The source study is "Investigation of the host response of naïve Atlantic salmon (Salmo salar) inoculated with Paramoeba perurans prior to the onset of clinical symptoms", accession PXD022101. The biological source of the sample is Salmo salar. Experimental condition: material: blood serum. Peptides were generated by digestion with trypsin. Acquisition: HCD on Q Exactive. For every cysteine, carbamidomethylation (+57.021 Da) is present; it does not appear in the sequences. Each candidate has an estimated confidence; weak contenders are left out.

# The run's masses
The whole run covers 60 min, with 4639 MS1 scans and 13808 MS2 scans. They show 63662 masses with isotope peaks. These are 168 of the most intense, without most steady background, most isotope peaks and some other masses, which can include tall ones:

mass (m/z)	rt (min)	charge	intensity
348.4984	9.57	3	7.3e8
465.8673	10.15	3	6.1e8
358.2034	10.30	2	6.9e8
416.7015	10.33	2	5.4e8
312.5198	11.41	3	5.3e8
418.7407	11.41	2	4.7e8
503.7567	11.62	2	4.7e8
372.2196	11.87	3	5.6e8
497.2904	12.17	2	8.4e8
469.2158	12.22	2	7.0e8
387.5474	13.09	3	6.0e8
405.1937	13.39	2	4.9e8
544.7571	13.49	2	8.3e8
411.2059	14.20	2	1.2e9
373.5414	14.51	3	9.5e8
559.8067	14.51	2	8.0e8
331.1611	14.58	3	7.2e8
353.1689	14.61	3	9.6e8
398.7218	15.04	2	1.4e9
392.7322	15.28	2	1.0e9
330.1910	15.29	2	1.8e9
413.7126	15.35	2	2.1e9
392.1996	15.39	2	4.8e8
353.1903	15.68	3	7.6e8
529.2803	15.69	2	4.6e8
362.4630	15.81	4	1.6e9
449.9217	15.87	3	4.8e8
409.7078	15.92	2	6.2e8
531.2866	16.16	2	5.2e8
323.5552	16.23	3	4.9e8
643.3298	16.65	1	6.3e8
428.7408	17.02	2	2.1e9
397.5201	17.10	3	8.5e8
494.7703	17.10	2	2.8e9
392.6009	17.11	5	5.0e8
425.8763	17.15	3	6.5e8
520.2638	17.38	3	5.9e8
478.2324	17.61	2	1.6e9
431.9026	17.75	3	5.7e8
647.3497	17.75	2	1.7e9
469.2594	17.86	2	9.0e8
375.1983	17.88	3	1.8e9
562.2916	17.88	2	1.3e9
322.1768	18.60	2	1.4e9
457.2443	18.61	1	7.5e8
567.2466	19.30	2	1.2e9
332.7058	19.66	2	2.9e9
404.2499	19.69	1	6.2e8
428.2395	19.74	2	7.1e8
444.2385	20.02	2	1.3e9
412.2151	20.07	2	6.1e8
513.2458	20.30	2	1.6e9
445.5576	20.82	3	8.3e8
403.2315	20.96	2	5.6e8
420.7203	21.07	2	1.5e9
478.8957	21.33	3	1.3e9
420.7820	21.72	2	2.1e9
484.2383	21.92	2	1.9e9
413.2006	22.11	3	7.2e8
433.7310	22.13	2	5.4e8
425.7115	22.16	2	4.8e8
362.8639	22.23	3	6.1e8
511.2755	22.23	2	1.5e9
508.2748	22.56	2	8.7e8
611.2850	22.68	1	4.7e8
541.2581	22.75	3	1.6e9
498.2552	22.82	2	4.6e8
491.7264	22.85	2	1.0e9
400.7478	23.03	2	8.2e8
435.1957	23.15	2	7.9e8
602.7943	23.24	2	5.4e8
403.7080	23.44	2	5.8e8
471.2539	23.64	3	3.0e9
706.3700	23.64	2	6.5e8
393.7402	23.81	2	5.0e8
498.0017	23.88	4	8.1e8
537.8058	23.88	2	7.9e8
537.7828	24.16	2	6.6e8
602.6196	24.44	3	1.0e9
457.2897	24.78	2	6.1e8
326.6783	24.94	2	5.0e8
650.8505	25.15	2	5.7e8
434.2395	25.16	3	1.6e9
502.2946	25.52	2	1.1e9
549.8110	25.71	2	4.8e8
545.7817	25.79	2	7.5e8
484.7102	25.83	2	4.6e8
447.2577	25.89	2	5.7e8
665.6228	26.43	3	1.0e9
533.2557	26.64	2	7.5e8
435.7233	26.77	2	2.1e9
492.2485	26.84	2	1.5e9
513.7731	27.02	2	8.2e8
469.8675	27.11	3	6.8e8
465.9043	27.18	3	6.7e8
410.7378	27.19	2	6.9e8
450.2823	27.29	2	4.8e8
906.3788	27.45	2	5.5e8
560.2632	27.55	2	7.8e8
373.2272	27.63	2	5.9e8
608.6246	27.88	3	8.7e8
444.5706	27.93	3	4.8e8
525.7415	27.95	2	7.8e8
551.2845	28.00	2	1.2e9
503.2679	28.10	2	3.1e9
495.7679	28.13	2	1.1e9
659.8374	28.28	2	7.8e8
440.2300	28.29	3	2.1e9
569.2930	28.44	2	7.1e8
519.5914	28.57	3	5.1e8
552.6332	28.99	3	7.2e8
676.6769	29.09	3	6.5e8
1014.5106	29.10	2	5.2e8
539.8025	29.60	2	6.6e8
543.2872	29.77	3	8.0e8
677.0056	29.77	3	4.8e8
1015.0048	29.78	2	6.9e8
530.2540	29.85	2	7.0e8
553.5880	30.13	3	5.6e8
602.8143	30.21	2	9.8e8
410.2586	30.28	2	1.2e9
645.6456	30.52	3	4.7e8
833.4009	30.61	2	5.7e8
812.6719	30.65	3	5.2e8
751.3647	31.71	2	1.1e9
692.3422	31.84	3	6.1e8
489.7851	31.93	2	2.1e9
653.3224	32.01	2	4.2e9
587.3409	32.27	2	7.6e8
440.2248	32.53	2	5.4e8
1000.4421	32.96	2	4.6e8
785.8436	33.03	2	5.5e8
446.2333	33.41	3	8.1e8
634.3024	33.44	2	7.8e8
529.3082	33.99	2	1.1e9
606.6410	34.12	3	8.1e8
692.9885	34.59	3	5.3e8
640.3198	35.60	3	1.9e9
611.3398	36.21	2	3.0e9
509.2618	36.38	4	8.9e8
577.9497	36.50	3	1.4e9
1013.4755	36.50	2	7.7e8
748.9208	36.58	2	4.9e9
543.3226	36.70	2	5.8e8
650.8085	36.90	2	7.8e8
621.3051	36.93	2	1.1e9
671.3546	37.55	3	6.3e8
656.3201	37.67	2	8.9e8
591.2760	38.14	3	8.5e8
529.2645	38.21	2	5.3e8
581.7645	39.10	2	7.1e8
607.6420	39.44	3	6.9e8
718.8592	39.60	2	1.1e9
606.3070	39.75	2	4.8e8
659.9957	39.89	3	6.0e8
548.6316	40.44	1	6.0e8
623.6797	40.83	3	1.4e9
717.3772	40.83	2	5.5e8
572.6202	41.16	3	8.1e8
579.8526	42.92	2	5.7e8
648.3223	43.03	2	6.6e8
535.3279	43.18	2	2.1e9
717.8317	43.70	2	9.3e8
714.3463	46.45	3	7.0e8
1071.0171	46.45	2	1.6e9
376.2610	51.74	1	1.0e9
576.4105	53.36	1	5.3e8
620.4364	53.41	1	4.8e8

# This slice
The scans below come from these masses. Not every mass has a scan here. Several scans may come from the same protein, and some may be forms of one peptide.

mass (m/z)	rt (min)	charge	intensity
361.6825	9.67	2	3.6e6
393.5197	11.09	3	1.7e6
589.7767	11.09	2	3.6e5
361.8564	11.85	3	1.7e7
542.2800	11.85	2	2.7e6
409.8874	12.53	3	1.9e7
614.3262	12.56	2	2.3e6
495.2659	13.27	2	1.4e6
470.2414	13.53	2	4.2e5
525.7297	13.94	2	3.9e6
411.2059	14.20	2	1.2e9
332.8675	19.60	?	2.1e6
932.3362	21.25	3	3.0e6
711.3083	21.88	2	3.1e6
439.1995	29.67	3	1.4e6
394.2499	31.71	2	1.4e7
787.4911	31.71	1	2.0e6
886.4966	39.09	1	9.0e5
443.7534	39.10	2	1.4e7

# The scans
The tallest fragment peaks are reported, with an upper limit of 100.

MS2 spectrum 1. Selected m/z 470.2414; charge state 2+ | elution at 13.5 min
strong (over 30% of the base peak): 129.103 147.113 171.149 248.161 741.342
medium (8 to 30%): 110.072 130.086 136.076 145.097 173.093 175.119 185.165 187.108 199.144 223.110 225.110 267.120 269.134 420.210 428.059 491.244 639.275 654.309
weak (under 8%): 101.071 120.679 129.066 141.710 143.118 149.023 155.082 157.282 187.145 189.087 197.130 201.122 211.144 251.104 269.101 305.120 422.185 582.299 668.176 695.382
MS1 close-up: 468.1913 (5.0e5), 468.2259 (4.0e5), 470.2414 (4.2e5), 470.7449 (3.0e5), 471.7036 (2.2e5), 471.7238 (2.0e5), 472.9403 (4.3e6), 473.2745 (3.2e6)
ID: VVSYAGDTK
Certainty: 99%
Source protein: Urokinase plasminogen activator surface receptor isoform X2 (LOC106578012, A0A1S3N9A4)
Fragment assignments:
* 171.149 = a2
* 741.342 = y7
* 129.103 = y1-H2O
* 248.161 = y2
* 147.113 = y1
* 199.144 = b2
* 491.244 = y5
* 136.076 = Y immonium
* 223.110 = int SY-CO
* 130.086 = y1-NH3
* 654.309 = y6
* 420.210 = y4
* 187.108 = int VS
* 101.071 = int AG-CO
* 129.066 = int AG
* 251.104 = int SY

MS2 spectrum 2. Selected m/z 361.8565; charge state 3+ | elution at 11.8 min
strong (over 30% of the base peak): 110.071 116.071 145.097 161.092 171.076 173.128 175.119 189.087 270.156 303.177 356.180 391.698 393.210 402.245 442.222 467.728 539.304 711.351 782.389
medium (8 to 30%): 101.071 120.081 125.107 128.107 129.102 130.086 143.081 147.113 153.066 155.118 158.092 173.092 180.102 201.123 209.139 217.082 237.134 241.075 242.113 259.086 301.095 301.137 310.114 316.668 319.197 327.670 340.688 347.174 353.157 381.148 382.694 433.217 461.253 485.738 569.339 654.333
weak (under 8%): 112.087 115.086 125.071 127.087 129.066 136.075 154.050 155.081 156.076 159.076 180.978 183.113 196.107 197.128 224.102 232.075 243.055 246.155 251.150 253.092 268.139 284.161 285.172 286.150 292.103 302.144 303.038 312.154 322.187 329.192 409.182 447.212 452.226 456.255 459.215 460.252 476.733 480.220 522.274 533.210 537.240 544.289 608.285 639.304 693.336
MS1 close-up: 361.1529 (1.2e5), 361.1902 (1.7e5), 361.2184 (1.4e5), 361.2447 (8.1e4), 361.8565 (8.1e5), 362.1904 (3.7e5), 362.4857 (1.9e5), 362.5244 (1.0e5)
ID: LSTAGDHVGAR
Certainty: 99%
Source protein: Complement component C8 alpha chain (c8a, A0A1S3LZ65)
Fragment assignments:
* 391.698 = y8²⁺
* 303.177 = y3
* 539.304 = y5
* 402.245 = y4
* 173.128 = a2
* 711.351 = y7
* 270.156 = y5²⁺
* 356.180 = y7²⁺
* 145.097 = int TA-CO
* 175.119 = y1
* 110.071 = H immonium
* 782.389 = y8
* 171.076 = int ST-H2O
* 189.087 = int ST
* 442.222 = y9²⁺
* 161.092 = int ST-CO
* 201.123 = b2
* 173.092 = int TA
* 485.738 = y10²⁺
* 310.114 = int GDH
* 382.694 = y8-H2O²⁺
* 654.333 = y6
* 327.670 = y6²⁺
* 158.092 = y1-NH3
* 347.174 = y7-H2O²⁺
* 433.217 = y9-H2O²⁺
* 101.071 = int AG-CO
* 237.134 = int HV
* 209.139 = int HV-CO
* 381.148 = int AGDH
* 129.066 = int AG
* 183.113 = b2-H2O
* 253.092 = int DH
* 476.733 = y10-H2O²⁺
* 246.155 = y2
* 155.081 = int TA-H2O
* 286.150 = y3-NH3
* 693.336 = y7-H2O
* 284.161 = b3-H2O
* 112.087 = R-NH3 immonium
* 522.274 = y5-NH3
* 409.182 = int GDHV

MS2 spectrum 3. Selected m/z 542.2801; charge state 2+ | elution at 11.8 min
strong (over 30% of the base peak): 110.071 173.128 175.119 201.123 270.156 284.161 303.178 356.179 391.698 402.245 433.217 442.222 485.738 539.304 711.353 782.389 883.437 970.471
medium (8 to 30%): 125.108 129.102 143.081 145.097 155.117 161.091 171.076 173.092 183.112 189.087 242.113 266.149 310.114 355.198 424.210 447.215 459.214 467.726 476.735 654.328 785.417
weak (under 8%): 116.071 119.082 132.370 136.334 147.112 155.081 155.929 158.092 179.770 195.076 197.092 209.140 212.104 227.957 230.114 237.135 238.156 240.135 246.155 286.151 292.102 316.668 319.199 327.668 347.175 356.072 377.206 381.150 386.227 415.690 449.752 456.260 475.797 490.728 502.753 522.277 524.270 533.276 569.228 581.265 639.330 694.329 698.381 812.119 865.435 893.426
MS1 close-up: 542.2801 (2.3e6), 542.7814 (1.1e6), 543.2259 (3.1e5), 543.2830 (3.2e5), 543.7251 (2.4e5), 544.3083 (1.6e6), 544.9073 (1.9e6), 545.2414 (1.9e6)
The same neutral mass as scan 2, at another charge and at about the same time. Shared peaks include that scan's y6, y6²⁺, y7, y7²⁺, y8, y8²⁺, y9²⁺ and y10²⁺.
ID: LSTAGDHVGAR
Certainty: 99%
Source protein: Complement component C8 alpha chain (c8a, A0A1S3LZ65)
Fragment assignments:
* 711.353 = y7
* 539.304 = y5
* 442.222 = y9²⁺
* 433.217 = y9-H2O²⁺
* 391.698 = y8²⁺
* 782.389 = y8
* 485.738 = y10²⁺
* 303.178 = y3
* 173.128 = a2
* 883.437 = y9
* 284.161 = b3-H2O
* 356.179 = y7²⁺
* 970.471 = y10
* 201.123 = b2
* 110.071 = H immonium
* 402.245 = y4
* 270.156 = y5²⁺
* 175.119 = y1
* 145.097 = int TA-CO
* 654.328 = y6
* 171.076 = int ST-H2O
* 183.112 = b2-H2O
* 173.092 = int TA
* 476.735 = y10-H2O²⁺
* 189.087 = int ST
* 310.114 = int GDH
* 355.198 = b4-H2O
* 161.091 = int ST-CO
* 533.276 = prec-H2O²⁺
* 286.151 = y3-NH3
* 230.114 = int TAG
* 237.135 = int HV
* 381.150 = int AGDH
* 158.092 = y1-NH3
* 522.277 = y5-NH3
* 694.329 = y7-NH3
* 347.175 = y7-H2O²⁺
* 246.155 = y2
* 209.140 = int HV-CO
* 212.104 = int TAG-H2O
* 155.081 = int TA-H2O
* 327.668 = y6²⁺

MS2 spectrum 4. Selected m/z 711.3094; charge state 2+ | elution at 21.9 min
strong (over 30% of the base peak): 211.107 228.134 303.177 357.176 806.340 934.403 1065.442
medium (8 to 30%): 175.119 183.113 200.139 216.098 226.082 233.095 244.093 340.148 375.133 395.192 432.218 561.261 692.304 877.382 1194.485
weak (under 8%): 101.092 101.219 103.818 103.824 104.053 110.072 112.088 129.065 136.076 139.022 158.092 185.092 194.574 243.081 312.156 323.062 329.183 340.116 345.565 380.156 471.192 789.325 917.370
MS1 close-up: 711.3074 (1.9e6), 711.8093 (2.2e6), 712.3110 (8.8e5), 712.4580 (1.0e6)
ID: LNEMGANMEEQR
Certainty: 99%
Source protein: Heavy metal-binding protein HIP isoform X1 (LOC123743801, A0ABM3F4X4)
Fragment assignments:
* 934.403 = y8
* 228.134 = b2
* 357.176 = b3
* 1065.442 = y9
* 806.340 = y6
* 211.107 = b2-NH3
* 303.177 = y2
* 244.093 = int NE
* 877.382 = y7
* 1194.485 = y10
* 340.148 = b3-NH3
* 692.304 = y5
* 561.261 = y4
* 175.119 = y1
* 432.218 = y3
* 226.082 = int NE-H2O
* 216.098 = int NE-CO
* 200.139 = a2
* 375.133 = int NEM
* 158.092 = y1-NH3
* 471.192 = b4-NH3
* 789.325 = y6-NH3
* 104.053 = M immonium
* 917.370 = y8-NH3
* 112.088 = R-NH3 immonium
* 329.183 = a3
* 129.065 = int GA

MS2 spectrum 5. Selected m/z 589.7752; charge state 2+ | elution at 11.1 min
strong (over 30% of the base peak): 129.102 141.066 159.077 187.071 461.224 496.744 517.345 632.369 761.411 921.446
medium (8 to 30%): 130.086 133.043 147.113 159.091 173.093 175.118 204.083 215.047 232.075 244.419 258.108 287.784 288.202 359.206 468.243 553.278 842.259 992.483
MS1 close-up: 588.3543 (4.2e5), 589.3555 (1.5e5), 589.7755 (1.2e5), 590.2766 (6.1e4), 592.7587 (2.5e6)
ID: GEACEDTLRK
Certainty: 99%
Source protein: Complement component C8 alpha chain (c8a, A0A1S3LZ65)
Fragment assignments:
* 187.071 = b2
* 461.224 = y7²⁺
* 159.077 = a2
* 496.744 = y8²⁺
* 761.411 = y6
* 632.369 = y5
* 921.446 = y7
* 517.345 = y4
* 129.102 = y1-H2O
* 133.043 = C(cam) immonium
* 992.483 = y8
* 232.075 = int AC
* 130.086 = y1-NH3
* 258.108 = b3
* 147.113 = y1

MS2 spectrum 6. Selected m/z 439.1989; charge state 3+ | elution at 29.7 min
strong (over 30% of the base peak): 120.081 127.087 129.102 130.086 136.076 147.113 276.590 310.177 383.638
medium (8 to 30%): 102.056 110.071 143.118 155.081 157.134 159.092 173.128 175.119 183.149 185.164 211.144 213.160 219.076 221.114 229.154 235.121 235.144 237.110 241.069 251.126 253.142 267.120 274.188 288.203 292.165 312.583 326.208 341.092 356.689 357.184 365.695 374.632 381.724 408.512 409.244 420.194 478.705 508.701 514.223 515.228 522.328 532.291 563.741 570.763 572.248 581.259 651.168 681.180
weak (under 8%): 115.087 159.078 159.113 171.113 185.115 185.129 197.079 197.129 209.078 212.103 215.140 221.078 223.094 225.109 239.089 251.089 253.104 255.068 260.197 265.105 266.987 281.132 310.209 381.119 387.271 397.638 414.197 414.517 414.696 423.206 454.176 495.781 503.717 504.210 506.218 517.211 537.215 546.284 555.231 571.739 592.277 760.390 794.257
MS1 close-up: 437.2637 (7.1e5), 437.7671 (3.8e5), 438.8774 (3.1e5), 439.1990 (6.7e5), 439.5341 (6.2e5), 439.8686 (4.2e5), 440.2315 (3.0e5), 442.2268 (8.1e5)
ID: no peptide assigned

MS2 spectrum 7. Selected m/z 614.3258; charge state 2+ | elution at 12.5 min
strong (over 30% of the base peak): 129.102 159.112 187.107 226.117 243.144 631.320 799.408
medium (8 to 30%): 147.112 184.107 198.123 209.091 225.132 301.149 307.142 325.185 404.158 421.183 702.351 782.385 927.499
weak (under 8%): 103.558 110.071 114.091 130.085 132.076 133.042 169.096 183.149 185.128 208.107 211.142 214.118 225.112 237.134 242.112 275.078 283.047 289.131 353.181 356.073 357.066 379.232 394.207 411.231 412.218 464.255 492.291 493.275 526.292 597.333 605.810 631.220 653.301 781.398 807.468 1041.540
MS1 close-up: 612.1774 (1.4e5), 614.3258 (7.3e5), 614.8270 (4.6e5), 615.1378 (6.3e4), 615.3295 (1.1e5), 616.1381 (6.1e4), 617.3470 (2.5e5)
ID: SVNKPAPINCK
Certainty: 90%
Source protein: Complement component C8 alpha chain (c8a, A0A1S3LZ65)
Fragment assignments:
* 799.408 = y7
* 159.112 = a2
* 129.102 = y1-H2O
* 631.320 = y5
* 243.144 = int NK
* 187.107 = b2
* 421.183 = y3
* 307.142 = y2
* 301.149 = b3
* 325.185 = int PIN
* 782.385 = y7-NH3
* 147.112 = y1
* 702.351 = y6
* 927.499 = y8
* 404.158 = y3-NH3
* 133.042 = C(cam) immonium
* 1041.540 = y9
* 275.078 = int NC
* 493.275 = int PAPIN
* 464.255 = y8²⁺
* 169.096 = b2-H2O
* 597.333 = b6
* 807.468 = b8
* 289.131 = y2-H2O
* 605.810 = prec-NH3²⁺
* 130.085 = y1-NH3
* 526.292 = b5
* 183.149 = int PI-CO
* 214.118 = int VN
* 411.231 = b4-H2O
* 653.301 = int PAPINC
* 211.142 = int PI
* 412.218 = b4-NH3
* 379.232 = int PAPI

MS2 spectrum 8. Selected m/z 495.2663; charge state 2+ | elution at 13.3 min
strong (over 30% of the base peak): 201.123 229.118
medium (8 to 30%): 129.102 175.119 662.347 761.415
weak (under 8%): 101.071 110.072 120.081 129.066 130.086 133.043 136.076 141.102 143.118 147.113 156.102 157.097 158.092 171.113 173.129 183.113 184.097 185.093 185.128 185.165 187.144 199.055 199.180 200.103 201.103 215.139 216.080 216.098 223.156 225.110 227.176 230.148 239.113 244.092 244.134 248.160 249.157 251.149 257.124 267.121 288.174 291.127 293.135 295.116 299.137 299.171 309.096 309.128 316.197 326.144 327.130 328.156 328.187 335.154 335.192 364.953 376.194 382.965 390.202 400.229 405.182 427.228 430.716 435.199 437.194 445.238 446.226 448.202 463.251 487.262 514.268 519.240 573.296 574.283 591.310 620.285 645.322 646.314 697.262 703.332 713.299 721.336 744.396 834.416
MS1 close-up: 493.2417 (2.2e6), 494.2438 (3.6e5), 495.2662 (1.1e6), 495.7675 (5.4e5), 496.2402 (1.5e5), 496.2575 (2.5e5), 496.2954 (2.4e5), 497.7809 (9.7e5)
ID: DIVAQQSTK
Certainty: 99%
Source protein: Heavy metal-binding protein HIP isoform X1 (LOC123743801, A0ABM3F4X4)
Fragment assignments:
* 201.123 = a2
* 229.118 = b2
* 761.415 = y7
* 662.347 = y6
* 129.102 = y1-H2O
* 143.118 = int VA-CO
* 335.192 = y3
* 574.283 = y5-NH3
* 591.310 = y5
* 171.113 = int VA
* 147.113 = y1
* 101.071 = Q immonium
* 463.251 = y4
* 299.171 = int VAQ
* 573.296 = y5-H2O
* 328.187 = b3
* 445.238 = y4-H2O
* 248.160 = y2
* 257.124 = int QQ
* 200.103 = int AQ
* 130.086 = y1-NH3
* 216.098 = int QS
* 645.322 = y6-NH3
* 446.226 = y4-NH3
* 427.228 = int VAQQ
* 744.396 = y7-NH3
* 230.148 = y2-H2O

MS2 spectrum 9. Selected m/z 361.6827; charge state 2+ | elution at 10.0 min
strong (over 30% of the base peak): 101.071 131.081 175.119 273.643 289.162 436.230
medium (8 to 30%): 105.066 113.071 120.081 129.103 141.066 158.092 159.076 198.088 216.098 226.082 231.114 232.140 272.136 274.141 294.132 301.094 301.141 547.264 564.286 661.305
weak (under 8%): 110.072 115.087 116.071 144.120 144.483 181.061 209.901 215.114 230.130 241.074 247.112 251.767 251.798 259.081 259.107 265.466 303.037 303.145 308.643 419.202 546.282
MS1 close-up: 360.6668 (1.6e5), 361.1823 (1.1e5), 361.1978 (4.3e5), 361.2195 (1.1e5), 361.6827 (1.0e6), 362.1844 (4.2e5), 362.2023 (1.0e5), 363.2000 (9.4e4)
ID: ASQFGGR
Certainty: 99%
Source protein: Complement component C8 alpha chain (c8a, A0A1S3LZ65)
Fragment assignments:
* 436.230 = y4
* 289.162 = y3
* 101.071 = Q immonium
* 175.119 = y1
* 131.081 = a2
* 547.264 = y5-NH3
* 564.286 = y5
* 159.076 = b2
* 158.092 = y1-NH3
* 120.081 = F immonium
* 216.098 = int SQ
* 198.088 = int SQ-H2O
* 141.066 = b2-H2O
* 272.136 = y3-NH3
* 232.140 = y2
* 215.114 = y2-NH3
* 419.202 = y4-NH3

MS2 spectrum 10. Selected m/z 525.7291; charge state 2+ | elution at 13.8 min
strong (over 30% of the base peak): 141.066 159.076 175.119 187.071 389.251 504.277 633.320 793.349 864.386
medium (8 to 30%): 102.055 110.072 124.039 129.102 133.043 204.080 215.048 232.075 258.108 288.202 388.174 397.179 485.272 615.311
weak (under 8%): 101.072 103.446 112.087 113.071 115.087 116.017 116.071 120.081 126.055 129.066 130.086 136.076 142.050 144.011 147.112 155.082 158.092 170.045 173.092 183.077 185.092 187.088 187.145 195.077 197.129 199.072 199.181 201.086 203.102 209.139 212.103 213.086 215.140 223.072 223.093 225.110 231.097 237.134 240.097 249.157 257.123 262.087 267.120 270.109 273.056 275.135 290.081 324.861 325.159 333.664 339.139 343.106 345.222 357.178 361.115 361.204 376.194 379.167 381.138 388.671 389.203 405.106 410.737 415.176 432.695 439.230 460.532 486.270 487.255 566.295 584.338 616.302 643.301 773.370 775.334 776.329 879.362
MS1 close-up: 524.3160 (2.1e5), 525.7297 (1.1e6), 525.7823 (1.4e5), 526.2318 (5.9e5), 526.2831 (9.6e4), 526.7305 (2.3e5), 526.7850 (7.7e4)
Compared with scan 5, this peptide measures about 128.09 Da lighter. The peaks in common include that scan's b2 and b3. Shifted by that mass, divided by the ion's charge: that scan's y4 to 389.251 (y3 here), y5 to 504.277 (y4 here), y6 to 633.320 (y5 here), y7 to 793.349 (y6 here), y7²⁺ to 397.179 (y6²⁺ here).
ID: GEACEDTLR
Certainty: 99%
Source protein: Complement component C8 alpha chain (c8a, A0A1S3LZ65)
Fragment assignments:
* 187.071 = b2
* 159.076 = a2
* 633.320 = y5
* 864.386 = y7
* 793.349 = y6
* 389.251 = y3
* 504.277 = y4
* 175.119 = y1
* 232.075 = int AC
* 397.179 = y6²⁺
* 133.043 = C(cam) immonium
* 258.108 = b3
* 615.311 = y5-H2O
* 102.055 = E immonium
* 388.174 = y6-H2O²⁺
* 204.080 = int AC-CO
* 288.202 = y2
* 290.081 = int CE
* 187.145 = int TL-CO
* 405.106 = int CED
* 240.097 = b3-H2O
* 173.092 = int EA-CO
* 776.329 = y6-NH3
* 158.092 = y1-NH3
* 215.140 = int TL
* 775.334 = y6-H2O
* 201.086 = int EA
* 183.077 = int EA-H2O
* 486.270 = y4-H2O
* 262.087 = int CE-CO
* 343.106 = int EAC-H2O
* 432.695 = y7²⁺
* 487.255 = y4-NH3
* 361.115 = int EAC
* 197.129 = int TL-H2O
* 112.087 = R-NH3 immonium

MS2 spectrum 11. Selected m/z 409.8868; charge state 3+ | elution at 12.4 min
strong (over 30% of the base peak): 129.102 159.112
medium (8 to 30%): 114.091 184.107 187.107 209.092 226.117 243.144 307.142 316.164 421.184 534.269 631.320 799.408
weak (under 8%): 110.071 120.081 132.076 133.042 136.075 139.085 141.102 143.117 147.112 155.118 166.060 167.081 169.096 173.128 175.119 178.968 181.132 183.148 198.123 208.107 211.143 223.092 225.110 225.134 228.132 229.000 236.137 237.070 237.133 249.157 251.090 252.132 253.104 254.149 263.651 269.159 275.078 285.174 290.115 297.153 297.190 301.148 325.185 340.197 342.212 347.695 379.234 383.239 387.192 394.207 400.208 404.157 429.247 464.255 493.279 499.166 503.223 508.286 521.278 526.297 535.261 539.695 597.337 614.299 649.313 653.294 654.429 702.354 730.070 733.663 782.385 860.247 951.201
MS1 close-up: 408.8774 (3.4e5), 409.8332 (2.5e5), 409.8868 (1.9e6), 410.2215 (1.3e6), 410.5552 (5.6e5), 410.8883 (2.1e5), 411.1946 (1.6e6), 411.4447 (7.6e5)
Same neutral mass as scan 7, at another charge and at about the same time. Shared peaks include that scan's b6, y1, y2, y3, y5, y6, y7 and y8²⁺.
ID: SVNKPAPINCK
Certainty: 99%
Source protein: Complement component C8 alpha chain (c8a, A0A1S3LZ65)
Fragment assignments:
* 159.112 = a2
* 129.102 = y1-H2O
* 631.320 = y5
* 799.408 = y7
* 421.184 = y3
* 187.107 = b2
* 307.142 = y2
* 316.164 = y5²⁺
* 243.144 = int NK
* 534.269 = y4
* 404.157 = y3-NH3
* 325.185 = int PIN
* 183.148 = int PI-CO
* 597.337 = b6
* 275.078 = int NC
* 169.096 = b2-H2O
* 147.112 = y1
* 702.354 = y6
* 297.190 = int KPA
* 211.143 = int PI
* 263.651 = b5²⁺
* 614.299 = y5-NH3
* 464.255 = y8²⁺
* 301.148 = b3
* 347.695 = b7²⁺
* 133.042 = C(cam) immonium
* 508.286 = b5-H2O
* 782.385 = y7-NH3
* 521.278 = y9²⁺
* 342.212 = int VNK
* 400.208 = y7²⁺
* 526.297 = b5
* 290.115 = y2-NH3
* 340.197 = int NKP
* 228.132 = int IN
* 379.234 = int PAPI
* 429.247 = b4

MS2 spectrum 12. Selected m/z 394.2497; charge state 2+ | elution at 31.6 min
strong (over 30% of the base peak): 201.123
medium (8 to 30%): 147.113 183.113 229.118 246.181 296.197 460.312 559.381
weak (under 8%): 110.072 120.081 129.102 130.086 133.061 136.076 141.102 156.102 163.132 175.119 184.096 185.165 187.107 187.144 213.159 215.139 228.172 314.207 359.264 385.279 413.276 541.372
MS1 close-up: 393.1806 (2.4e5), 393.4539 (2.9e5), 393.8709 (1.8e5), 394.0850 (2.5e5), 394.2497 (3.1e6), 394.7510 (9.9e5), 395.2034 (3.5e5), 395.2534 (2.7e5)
ID: DIVTLVK
Certainty: 98%
Source protein: Complement component C8 alpha chain (c8a, A0A1S3LZ65)
Fragment assignments:
* 201.123 = a2
* 559.381 = y5
* 296.197 = int IVT-H2O
* 246.181 = y2
* 147.113 = y1
* 229.118 = b2
* 460.312 = y4
* 314.207 = int IVT
* 129.102 = y1-H2O
* 215.139 = int TL
* 359.264 = y3
* 185.165 = int IV-CO
* 130.086 = y1-NH3
* 413.276 = int VTLV
* 228.172 = y2-H2O
* 187.144 = int TL-CO
* 541.372 = y5-H2O
* 213.159 = int IV

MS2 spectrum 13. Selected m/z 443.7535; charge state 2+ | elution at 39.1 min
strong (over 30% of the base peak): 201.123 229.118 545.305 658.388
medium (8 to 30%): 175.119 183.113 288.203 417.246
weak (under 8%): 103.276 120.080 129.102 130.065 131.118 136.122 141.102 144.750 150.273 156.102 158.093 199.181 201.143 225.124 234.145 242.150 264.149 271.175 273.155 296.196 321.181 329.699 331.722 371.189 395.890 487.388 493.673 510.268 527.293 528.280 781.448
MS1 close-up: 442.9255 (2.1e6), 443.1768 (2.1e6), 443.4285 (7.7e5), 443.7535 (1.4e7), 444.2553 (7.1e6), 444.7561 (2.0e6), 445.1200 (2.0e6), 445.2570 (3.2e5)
ID: DLLQELR
Certainty: 99%
Source protein: Heavy metal-binding protein HIP isoform X1 (LOC123743801, A0ABM3F4X4)
Fragment assignments:
* 201.123 = a2
* 658.388 = y5
* 545.305 = y4
* 229.118 = b2
* 288.203 = y2
* 417.246 = y3
* 175.119 = y1
* 242.150 = int LQ
* 528.280 = y4-NH3
* 527.293 = y4-H2O
* 158.093 = y1-NH3
* 329.699 = y5²⁺
* 271.175 = y2-NH3
* 321.181 = y5-NH3²⁺
* 264.149 = y4-H2O²⁺
* 273.155 = y4²⁺

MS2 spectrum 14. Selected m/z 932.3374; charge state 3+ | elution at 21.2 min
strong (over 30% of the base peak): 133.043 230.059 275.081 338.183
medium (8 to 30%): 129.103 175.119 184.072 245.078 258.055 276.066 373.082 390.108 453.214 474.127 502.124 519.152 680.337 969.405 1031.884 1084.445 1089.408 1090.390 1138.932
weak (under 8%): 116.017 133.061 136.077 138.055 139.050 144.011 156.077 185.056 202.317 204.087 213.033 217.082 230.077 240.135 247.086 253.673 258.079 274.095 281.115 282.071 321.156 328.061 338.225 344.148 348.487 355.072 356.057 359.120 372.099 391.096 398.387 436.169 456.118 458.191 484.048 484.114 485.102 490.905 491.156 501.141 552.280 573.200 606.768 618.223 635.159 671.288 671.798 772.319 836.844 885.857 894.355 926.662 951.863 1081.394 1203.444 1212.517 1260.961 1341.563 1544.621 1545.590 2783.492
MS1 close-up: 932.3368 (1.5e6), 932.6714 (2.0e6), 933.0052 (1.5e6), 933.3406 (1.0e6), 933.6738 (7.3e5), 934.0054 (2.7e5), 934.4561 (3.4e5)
ID: CNDEVDCDDESDEKDCEQVDYR
Certainty: 99%
Source protein: Complement component C8 alpha chain (c8a, A0A1S3LZ65)
Fragment assignments:
* 338.183 = y2
* 133.043 = a1
* 275.081 = b2
* 390.108 = b3
* 373.082 = b3-NH3
* 258.055 = b2-NH3
* 519.152 = b4
* 1089.408 = y17²⁺
* 1084.445 = y8
* 175.119 = y1
* 502.124 = b4-NH3
* 453.214 = y3
* 1031.884 = y16²⁺
* 245.078 = int DE
* 1138.932 = y18²⁺
* 680.337 = y5
* 969.405 = y7
* 276.066 = int DC
* 1212.517 = y9
* 894.355 = y14²⁺
* 1203.444 = y19²⁺
* 217.082 = int ES
* 372.099 = b3-H2O
* 951.863 = y15²⁺
* 618.223 = b5
* 491.156 = a4
* 772.319 = y12²⁺
* 1260.961 = y20²⁺
* 1341.563 = y10
* 606.768 = y9²⁺
* 359.120 = int NDE
* 501.141 = b4-H2O
* 552.280 = y4
* 321.156 = y2-NH3
* 836.844 = y13²⁺
* 458.191 = int NDEV
* 885.857 = y14-NH3²⁺
* 671.288 = y10²⁺
* 926.662 = prec-NH3³⁺
* 136.077 = Y immonium
* 230.077 = int ND
* 344.148 = int DEV
* 247.086 = a2

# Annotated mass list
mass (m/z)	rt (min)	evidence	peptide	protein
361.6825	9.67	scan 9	ASQFGGR	c8a
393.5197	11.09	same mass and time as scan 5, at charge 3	GEACEDTLRK	c8a
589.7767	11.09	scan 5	GEACEDTLRK	c8a
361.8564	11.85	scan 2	LSTAGDHVGAR	c8a
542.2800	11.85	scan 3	LSTAGDHVGAR	c8a
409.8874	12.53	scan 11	SVNKPAPINCK	c8a
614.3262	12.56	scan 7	SVNKPAPINCK	c8a
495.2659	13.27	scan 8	DIVAQQSTK	Heavy metal-binding protein HIP isoform X1 (A0ABM3F4X4)
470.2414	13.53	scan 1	VVSYAGDTK	Urokinase plasminogen activator surface receptor isoform X2 (A0A1S3N9A4)
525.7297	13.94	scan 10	GEACEDTLR	c8a
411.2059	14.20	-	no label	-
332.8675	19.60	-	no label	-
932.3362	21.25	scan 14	CNDEVDCDDESDEKDCEQVDYR	c8a
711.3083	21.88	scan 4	LNEMGANMEEQR	Heavy metal-binding protein HIP isoform X1 (A0ABM3F4X4)
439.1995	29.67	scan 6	no label	-
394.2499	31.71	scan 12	DIVTLVK	c8a
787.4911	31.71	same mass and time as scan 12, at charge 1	DIVTLVK	c8a
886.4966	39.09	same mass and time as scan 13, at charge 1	DLLQELR	Heavy metal-binding protein HIP isoform X1 (A0ABM3F4X4)
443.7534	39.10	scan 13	DLLQELR	Heavy metal-binding protein HIP isoform X1 (A0ABM3F4X4)

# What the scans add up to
- Scans 2, 3, 5, 7, 9, 10, 11, 12 and 14: 7 peptides of Complement component C8 alpha chain (c8a, A0A1S3LZ65). These scans cover residues 61-71, 97-103, 147-168, 449-455, 501-511 and 557-566 of its 615 residues.
- Scans 4, 8 and 13: 3 peptides of Heavy metal-binding protein HIP isoform X1 (LOC123743801, A0ABM3F4X4). These scans cover residues 49-55 and 84-104 of its 268 residues.